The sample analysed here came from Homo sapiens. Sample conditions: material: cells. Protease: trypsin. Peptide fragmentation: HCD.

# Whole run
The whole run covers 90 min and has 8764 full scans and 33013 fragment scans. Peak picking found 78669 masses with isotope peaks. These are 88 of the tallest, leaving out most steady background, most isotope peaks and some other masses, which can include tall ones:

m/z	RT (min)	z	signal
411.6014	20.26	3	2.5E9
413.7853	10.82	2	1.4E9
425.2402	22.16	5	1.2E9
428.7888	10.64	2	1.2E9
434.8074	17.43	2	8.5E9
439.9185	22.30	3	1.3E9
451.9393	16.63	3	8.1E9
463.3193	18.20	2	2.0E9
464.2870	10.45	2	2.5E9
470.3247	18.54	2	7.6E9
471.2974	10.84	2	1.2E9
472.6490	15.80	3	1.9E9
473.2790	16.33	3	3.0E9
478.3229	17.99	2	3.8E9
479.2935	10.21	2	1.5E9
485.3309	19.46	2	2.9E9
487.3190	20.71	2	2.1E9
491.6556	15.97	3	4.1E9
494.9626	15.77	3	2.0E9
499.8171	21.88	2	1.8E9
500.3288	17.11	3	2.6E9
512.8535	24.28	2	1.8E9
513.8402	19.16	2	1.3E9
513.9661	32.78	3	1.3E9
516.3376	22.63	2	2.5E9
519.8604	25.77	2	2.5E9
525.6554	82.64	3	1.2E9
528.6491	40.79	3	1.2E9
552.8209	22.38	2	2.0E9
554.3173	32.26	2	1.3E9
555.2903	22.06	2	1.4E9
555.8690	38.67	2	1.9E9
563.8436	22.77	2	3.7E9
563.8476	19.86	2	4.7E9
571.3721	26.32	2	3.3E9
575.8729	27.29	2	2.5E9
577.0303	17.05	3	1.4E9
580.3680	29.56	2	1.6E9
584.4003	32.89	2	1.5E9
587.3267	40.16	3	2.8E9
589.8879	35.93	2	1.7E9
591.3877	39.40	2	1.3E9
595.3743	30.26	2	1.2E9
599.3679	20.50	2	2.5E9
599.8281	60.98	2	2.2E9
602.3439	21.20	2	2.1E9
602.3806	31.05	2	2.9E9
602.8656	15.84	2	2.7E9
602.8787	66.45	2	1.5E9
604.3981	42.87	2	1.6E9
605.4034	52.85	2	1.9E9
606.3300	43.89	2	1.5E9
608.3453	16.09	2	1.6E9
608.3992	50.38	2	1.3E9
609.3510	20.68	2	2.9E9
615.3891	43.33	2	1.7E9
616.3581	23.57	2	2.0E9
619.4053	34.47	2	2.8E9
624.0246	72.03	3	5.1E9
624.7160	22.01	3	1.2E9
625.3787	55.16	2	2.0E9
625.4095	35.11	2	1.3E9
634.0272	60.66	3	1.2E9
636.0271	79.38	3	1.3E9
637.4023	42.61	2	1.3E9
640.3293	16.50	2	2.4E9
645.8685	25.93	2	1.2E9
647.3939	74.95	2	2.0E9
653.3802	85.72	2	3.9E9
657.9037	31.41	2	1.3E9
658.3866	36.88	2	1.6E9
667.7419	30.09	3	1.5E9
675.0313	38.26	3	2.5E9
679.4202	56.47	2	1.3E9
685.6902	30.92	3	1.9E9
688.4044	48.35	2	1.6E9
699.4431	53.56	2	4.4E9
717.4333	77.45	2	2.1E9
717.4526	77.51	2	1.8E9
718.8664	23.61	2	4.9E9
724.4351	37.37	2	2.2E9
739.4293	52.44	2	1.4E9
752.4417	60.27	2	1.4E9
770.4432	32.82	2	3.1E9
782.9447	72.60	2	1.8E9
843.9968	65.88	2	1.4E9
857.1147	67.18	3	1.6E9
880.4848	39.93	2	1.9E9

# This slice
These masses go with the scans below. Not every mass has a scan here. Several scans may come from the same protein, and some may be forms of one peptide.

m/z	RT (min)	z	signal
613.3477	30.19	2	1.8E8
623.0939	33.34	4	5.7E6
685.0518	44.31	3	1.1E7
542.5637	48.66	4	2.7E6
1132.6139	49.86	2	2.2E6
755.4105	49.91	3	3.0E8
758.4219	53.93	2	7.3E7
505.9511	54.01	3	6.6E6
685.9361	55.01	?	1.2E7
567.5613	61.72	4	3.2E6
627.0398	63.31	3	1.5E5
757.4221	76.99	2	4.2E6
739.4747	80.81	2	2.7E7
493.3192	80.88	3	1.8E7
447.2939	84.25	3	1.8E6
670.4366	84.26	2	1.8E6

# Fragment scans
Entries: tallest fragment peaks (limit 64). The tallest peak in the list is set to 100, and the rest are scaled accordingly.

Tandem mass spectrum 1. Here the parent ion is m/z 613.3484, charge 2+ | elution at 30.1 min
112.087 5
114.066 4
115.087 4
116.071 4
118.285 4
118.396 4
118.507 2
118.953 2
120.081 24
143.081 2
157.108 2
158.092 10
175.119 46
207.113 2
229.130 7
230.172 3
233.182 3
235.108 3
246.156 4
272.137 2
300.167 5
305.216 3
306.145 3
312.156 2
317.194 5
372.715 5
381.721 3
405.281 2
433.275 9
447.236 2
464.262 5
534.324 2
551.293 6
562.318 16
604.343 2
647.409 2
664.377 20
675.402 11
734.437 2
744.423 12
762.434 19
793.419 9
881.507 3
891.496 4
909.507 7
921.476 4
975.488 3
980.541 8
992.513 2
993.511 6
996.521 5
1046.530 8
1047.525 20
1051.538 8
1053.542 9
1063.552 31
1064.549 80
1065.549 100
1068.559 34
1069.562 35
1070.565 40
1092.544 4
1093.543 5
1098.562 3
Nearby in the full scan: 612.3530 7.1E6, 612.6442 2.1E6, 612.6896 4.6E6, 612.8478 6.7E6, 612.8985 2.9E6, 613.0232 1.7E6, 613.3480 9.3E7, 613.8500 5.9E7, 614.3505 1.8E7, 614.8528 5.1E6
Matched peaks: immonium R-NH3 (112.087); immonium F (120.081); y1-H2O (157.108); y1-NH3 (158.092); y1 (175.119); y2-NH3 (229.130); y2 (246.156); y3-NH3 (300.167); intact tag (305.216); int. SFA (306.145); y3 (317.194); a1 (405.281); b1 (433.275); y4-NH3 (447.236); y4 (464.262); a2 (534.324); y5 (551.293); b2 (562.318); p-H2O++ (604.343); a3 (647.409); y6 (664.377); b3 (675.402); a4 (734.437); b4-H2O (744.423); b4 (762.434); y7 (793.419); a5 (881.507); b5-H2O (891.496); b5 (909.507); b6 (980.541)
Candidate: [+304.2071]-QELSFAAR (0.99)

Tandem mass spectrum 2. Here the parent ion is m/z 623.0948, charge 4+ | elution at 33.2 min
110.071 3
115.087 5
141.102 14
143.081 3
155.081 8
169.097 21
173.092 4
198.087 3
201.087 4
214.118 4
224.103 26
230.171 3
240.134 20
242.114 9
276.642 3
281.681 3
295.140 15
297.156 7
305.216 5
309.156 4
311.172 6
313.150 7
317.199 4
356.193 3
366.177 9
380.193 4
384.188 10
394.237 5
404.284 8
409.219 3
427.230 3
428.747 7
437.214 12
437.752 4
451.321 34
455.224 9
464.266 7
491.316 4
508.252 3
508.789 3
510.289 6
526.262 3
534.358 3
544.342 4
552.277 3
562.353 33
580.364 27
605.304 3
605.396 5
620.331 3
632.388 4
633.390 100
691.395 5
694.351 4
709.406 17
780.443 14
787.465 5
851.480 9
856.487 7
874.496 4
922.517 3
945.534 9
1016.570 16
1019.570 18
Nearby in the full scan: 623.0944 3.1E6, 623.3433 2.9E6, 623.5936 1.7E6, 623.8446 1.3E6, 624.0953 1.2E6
Matched peaks: nothing assigned
Candidate: no reliable match

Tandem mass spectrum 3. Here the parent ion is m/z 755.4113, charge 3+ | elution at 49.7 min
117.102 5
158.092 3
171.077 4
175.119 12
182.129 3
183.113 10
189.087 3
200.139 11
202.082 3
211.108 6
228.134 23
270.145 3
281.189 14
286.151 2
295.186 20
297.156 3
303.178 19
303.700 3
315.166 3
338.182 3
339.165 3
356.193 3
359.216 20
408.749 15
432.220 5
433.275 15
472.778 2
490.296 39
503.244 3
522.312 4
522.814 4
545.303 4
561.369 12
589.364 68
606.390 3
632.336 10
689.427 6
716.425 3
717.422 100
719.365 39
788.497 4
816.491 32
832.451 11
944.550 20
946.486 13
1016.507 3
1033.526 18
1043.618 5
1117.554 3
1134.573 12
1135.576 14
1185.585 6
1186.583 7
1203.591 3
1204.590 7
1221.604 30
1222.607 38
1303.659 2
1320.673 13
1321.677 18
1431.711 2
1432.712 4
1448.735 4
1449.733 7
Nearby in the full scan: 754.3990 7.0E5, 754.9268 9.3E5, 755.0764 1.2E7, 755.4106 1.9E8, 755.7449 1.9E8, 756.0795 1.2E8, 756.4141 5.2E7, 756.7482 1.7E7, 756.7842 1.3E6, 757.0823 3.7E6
Matched peaks: y1-NH3 (158.092); int. ST-H2O (171.077); y1 (175.119); int. ST (189.087); int. VQ-CO (200.139); int. SN (202.082); int. VQ (228.134); y3-NH3 (286.151); int. QVS-H2O (297.156); y3 (303.178); int. QVS (315.166); int. QVQ (356.193); y4 (432.220); b1 (433.275); b2 (490.296); y5 (545.303); a3 (561.369); b3 (589.364); y6 (632.336); a4 (689.427); b4 (717.422); y7 (719.365); a5 (788.497); b5 (816.491); y8 (832.451); b6 (944.550); y9 (946.486); y10-NH3 (1016.507); y10 (1033.526); b7 (1043.618); y11-NH3 (1117.554); y11 (1134.573); y11 iso1 (1135.576); y12-H2O (1203.591); y12-NH3 (1204.590); y12 (1221.604); y12 iso1 (1222.607); y13-NH3 (1303.659); y13 (1320.673); y13 iso1 (1321.677); y14-NH3 (1431.711); y14-NH3 iso1 (1432.712); y14 (1448.735)
Candidate: [+304.2071]-QGVQVQVSTSNISSLEGAR (0.99)

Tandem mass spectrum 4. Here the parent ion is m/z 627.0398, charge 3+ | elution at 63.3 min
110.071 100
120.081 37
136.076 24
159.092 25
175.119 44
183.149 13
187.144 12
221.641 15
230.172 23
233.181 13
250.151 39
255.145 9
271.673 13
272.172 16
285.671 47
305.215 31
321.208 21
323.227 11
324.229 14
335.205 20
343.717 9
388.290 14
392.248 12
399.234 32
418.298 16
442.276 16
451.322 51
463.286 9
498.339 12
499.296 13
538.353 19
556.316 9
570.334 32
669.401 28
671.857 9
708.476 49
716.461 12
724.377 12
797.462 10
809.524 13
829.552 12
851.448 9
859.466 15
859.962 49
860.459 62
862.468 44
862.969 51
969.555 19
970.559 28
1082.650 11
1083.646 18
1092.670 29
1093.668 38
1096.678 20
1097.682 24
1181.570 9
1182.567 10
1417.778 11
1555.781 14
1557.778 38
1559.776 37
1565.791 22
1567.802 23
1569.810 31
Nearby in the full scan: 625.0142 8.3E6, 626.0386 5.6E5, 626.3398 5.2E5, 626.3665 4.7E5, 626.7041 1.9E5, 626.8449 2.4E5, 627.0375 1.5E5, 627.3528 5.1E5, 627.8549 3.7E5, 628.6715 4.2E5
Matched peaks: immonium H (110.071); y1 (175.119); b1++ (221.641); b2++ (250.151); y2-NH3 (255.145); y2 (272.172); b3++ (285.671); intact tag (305.215); int. PLL (324.229); b4++ (335.205); b5++ (399.234); b1 (442.276); y4 (498.339); b2 (499.296); b3 (570.334); b4 (669.401); y6 (708.476); b5 (797.462); y7 (809.524); y8 (969.555); y9 (1082.650)
Candidate: [+304.2071]-HGAVQLC[+57.0215]TPLLLPR (0.90)

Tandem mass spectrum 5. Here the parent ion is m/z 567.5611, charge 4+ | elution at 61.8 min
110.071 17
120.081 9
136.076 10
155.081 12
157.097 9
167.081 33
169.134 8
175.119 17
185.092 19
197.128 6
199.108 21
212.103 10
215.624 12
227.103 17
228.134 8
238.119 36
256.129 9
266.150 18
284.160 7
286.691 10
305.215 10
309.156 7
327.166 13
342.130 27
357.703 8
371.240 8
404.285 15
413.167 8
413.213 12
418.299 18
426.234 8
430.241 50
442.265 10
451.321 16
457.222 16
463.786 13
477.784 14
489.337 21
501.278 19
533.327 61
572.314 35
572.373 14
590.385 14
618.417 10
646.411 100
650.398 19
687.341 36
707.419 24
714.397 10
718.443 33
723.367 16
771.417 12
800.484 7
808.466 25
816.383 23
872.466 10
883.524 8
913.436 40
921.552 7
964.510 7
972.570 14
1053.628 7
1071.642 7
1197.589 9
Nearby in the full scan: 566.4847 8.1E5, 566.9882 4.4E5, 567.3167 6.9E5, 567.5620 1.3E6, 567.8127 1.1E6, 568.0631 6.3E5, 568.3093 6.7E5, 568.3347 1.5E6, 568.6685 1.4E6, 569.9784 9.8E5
Matched peaks: int. PG (155.081); int. PS-CO (157.097); int. PS-H2O (167.081); int. VP-CO (169.134); y1 (175.119); int. PS (185.092); int. VP (197.128); int. PE-CO (199.108); y4++ (215.624); int. PE (227.103); int. PGT-H2O (238.119); int. PGT (256.129); int. VPS-H2O (266.150); int. VPS (284.160); intact tag (305.215); int. PGTA (327.166); int. PED (342.130); b1 (404.285); int. PEDA (413.167); y4-NH3 (413.213); int. PGTAV (426.234); y4 (430.241); y9++ (457.222); y5 (501.278); b2 (533.327); y6 (572.314); a3 (618.417); b3 (646.411); y7 (687.341); b5 (800.484); y8 (816.383); b6-H2O (883.524); y9 (913.436); b7 (972.570); b8-H2O (1053.628); b8 (1071.642)
Candidate: [+304.2071]-VELPGTAVPSVPEDAAPASR (0.99)

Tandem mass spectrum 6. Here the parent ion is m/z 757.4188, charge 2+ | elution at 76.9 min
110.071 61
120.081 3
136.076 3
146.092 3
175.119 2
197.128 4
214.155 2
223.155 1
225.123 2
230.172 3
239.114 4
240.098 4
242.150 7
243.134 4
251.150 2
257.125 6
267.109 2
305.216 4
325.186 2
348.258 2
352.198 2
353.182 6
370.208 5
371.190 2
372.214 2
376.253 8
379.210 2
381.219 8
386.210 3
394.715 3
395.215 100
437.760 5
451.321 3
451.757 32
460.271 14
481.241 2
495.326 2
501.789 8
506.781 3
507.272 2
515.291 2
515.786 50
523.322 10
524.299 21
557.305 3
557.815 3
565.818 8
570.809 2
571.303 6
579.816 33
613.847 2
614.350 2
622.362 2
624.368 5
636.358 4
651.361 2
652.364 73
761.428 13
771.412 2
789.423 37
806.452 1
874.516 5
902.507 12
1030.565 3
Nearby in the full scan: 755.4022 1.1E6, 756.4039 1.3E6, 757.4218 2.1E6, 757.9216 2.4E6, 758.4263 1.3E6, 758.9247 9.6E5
Matched peaks: nothing assigned
Candidate: not identified

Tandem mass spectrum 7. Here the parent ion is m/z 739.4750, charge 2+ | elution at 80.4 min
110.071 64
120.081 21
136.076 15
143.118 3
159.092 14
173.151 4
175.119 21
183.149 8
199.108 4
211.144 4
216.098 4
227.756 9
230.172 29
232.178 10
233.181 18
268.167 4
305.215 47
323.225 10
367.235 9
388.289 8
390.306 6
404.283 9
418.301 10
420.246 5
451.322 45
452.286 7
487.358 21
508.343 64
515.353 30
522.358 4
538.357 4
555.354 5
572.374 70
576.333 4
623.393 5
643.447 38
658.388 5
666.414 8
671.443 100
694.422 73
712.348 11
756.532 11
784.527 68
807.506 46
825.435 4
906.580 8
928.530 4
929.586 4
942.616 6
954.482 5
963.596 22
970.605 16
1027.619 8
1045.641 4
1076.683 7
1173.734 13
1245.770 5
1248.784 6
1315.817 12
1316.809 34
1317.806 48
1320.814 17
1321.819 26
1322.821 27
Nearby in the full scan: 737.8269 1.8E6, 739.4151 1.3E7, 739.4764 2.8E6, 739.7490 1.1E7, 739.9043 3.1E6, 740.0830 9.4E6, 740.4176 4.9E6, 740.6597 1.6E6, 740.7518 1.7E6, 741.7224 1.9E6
Matched peaks: immonium W (159.092); intact tag (305.215); y1 (451.322); a2 (487.358); y2 (508.343); b2 (515.353); b3 (572.374); a4 (643.447); b4 (671.443); y3 (694.422); a5 (756.532); b5 (784.527); y4 (807.506); y5 (906.580); a6 (942.616); y6 (963.596); b6 (970.605); b7 (1027.619); y7 (1076.683)
Candidate: [+304.2071]-PLGVIWGK[+304.2071] (0.99)

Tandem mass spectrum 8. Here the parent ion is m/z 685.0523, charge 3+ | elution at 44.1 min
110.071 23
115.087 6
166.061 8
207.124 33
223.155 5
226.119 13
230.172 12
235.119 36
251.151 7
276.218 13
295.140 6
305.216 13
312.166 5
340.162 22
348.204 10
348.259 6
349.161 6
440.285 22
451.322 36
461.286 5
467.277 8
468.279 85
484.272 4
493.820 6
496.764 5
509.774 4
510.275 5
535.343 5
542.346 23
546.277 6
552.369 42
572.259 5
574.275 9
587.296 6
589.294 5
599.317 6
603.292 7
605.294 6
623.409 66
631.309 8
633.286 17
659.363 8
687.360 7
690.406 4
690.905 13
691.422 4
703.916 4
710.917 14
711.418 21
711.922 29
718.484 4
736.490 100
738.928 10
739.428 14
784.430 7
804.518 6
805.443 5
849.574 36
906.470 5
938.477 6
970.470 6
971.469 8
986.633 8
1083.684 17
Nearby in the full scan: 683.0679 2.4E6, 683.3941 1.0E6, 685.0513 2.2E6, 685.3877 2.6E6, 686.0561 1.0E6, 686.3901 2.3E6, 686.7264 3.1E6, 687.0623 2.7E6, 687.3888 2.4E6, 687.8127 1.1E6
Matched peaks: immonium H (110.071); int. PH-CO (207.124); int. HI-CO (223.155); int. PQ (226.119); int. PH (235.119); int. HI (251.151); intact tag (305.216); int. PQN (340.162); int. PHI (348.204); int. NPH (349.161); a1 (440.285); y1 (451.322); int. PHII (461.286); b1 (468.279); y6++ (493.820); y2-NH3 (535.343); y7++ (542.346); y2 (552.369); int. PQNPH (574.275); y3 (623.409); b2 (631.309); int. PQNPHI (687.360); y10++ (711.922); y4-H2O (718.484); y4 (736.490); y11-H2O++ (784.430); y5 (849.574); b5 (970.470); b5 iso1 (971.469); y6 (986.633); y7 (1083.684)
Candidate: [+304.2071]-YM[+31.9898]PQNPHIIATK[+304.2071] (0.90)

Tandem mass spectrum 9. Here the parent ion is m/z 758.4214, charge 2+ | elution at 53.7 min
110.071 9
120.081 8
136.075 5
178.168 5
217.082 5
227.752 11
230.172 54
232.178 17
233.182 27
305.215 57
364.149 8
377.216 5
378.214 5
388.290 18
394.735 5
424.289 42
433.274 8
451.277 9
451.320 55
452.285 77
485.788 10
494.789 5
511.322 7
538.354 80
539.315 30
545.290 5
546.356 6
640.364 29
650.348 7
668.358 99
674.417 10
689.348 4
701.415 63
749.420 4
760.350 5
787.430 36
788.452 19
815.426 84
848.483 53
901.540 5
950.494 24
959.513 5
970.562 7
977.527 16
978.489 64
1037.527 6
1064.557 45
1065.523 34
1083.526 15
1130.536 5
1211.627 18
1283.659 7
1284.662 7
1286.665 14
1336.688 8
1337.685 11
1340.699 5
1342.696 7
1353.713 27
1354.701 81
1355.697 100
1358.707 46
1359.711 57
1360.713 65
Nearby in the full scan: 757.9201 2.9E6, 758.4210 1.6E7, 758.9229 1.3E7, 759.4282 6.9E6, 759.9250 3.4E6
Matched peaks: immonium F (120.081); immonium Y (136.075); int. SE (217.082); intact tag (305.215); int. SEF (364.149); a1 (424.289); y1 (451.320); b1 (452.285); a2 (511.322); y2 (538.354); b2 (539.315); a3 (640.364); b3-H2O (650.348); b3 (668.358); y3 (701.415); p-H2O++ (749.420); a4 (787.430); b4 (815.426); y4 (848.483); a5 (950.494); y5-H2O (959.513); y5 (977.527); b5 (978.489); a6 (1037.527); y6 (1064.557); b6 (1065.523)
Candidate: [+304.2071]-FSEFYSK[+304.2071] (0.99)

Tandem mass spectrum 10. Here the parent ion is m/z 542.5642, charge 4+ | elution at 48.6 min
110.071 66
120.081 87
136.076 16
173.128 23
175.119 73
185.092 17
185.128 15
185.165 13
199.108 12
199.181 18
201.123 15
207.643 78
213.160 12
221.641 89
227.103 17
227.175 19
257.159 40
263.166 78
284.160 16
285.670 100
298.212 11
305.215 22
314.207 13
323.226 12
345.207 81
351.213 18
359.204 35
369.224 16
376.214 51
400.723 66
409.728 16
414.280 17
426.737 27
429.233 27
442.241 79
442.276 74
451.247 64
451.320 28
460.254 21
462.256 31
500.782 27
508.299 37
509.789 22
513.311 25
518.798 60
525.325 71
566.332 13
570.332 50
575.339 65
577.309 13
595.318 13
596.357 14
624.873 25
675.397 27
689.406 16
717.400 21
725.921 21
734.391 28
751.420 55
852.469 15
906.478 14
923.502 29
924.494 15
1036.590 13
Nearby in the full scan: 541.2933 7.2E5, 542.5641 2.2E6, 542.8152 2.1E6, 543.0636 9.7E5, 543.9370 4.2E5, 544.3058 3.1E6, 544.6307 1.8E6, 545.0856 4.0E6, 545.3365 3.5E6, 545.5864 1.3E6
Matched peaks: immonium H (110.071); immonium F (120.081); int. TV-CO (173.128); y1 (175.119); int. LA (185.128); int. VL-CO (185.165); int. TP (199.108); int. LL-CO (199.181); int. TV (201.123); int. VL (213.160); b1++ (221.641); int. PE (227.103); int. LL (227.175); b2++ (257.159); y4++ (263.166); b3++ (285.670); int. LLA (298.212); intact tag (305.215); int. TVL (314.207); int. PPR (351.213); b4++ (359.204); y6++ (376.214); b5-H2O++ (400.723); b5++ (409.728); a1 (414.280); y7++ (426.737); b1 (442.276); b6-H2O++ (451.247); b6++ (460.254); y8++ (462.256); b7-H2O++ (500.782); y4-NH3 (508.299); b7++ (509.789); b2 (513.311); y9++ (518.798); y4 (525.325); b8++ (566.332); b3 (570.332); y10++ (575.339); int. PEPPR (577.309); y11++ (624.873); y12++ (675.397); a4 (689.406); b4 (717.400); y13++ (725.921); y6-NH3 (734.391); y6 (751.420); y7 (852.469); y8-NH3 (906.478); y8 (923.502); y9 (1036.590)
Candidate: [+304.2071]-HAGFTTVLLATPEPPRR (0.99)

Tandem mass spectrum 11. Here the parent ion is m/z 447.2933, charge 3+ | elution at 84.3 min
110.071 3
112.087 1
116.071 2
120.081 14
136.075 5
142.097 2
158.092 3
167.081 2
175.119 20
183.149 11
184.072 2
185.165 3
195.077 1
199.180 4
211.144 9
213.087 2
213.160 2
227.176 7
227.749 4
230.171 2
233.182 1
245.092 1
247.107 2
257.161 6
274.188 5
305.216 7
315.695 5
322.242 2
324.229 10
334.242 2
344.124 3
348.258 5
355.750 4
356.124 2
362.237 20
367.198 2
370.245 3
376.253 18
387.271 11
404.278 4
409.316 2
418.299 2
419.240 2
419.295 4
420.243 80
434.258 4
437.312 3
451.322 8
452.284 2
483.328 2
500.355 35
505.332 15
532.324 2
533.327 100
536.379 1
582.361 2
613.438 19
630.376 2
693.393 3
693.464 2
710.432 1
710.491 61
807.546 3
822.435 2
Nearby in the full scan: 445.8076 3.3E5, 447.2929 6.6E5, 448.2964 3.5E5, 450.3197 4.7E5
Matched peaks: immonium R-NH3 (112.087); y1-NH3 (158.092); y1 (175.119); int. LP-CO (183.149); int. LV-CO (185.165); int. IL-CO (199.180); int. LP (211.144); int. LV (213.160); int. IL (227.176); y2-NH3 (257.161); y2 (274.188); intact tag (305.216); int. PIL (324.229); y6++ (355.750); y3-NH3 (370.245); y3 (387.271); y7++ (404.278); b1 (420.243); int. PILL (437.312); y4-NH3 (483.328); y4 (500.355); a2 (505.332); b2 (533.327); int. PILLV (536.379); y5 (613.438); b3 (630.376); y6-NH3 (693.464); y6 (710.491); y7 (807.546)
Candidate: [+304.2071]-DLPPILLVR (0.99)

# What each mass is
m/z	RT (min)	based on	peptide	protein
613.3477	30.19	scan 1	[+304.2071]-QELSFAAR	FASN
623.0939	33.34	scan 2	unknown	-
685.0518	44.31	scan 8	[+304.2071]-YM[+31.9898]PQNPHIIATK[+304.2071]	RBBP7
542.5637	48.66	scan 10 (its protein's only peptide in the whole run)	[+304.2071]-HAGFTTVLLATPEPPRR	TMEM102 (rests on one peptide)
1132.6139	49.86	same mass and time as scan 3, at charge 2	[+304.2071]-QGVQVQVSTSNISSLEGAR	FASN
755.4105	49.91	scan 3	[+304.2071]-QGVQVQVSTSNISSLEGAR	FASN
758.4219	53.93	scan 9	[+304.2071]-FSEFYSK[+304.2071]	UBLCP1
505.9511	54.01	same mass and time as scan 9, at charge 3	[+304.2071]-FSEFYSK[+304.2071]	UBLCP1
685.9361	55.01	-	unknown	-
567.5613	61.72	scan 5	[+304.2071]-VELPGTAVPSVPEDAAPASR	SLC12A2
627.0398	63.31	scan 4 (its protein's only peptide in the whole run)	[+304.2071]-HGAVQLC[+57.0215]TPLLLPR	EIF2AK4 (rests on one peptide)
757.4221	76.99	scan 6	unknown	-
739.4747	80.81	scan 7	[+304.2071]-PLGVIWGK[+304.2071]	UBLCP1
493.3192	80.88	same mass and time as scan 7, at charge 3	[+304.2071]-PLGVIWGK[+304.2071]	UBLCP1
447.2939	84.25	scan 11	[+304.2071]-DLPPILLVR	SLC12A2
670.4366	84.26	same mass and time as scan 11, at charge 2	[+304.2071]-DLPPILLVR	SLC12A2

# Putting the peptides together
- Scans 1 and 3: 2 peptides of Fatty acid synthase (FASN, P49327). These scans cover residues 1935-1953 and 2414-2421 of its 2511 residues.
- Scans 5 and 11: 2 peptides of Solute carrier family 12 member 2 (SLC12A2, P55011). These scans cover residues 32-51 and 1193-1201 of its 1212 residues.
- Scans 7 and 9: 2 peptides of Ubiquitin-like domain-containing CTD phosphatase 1 (UBLCP1, Q8WVY7). These scans cover residues 231-245 of its 318 residues.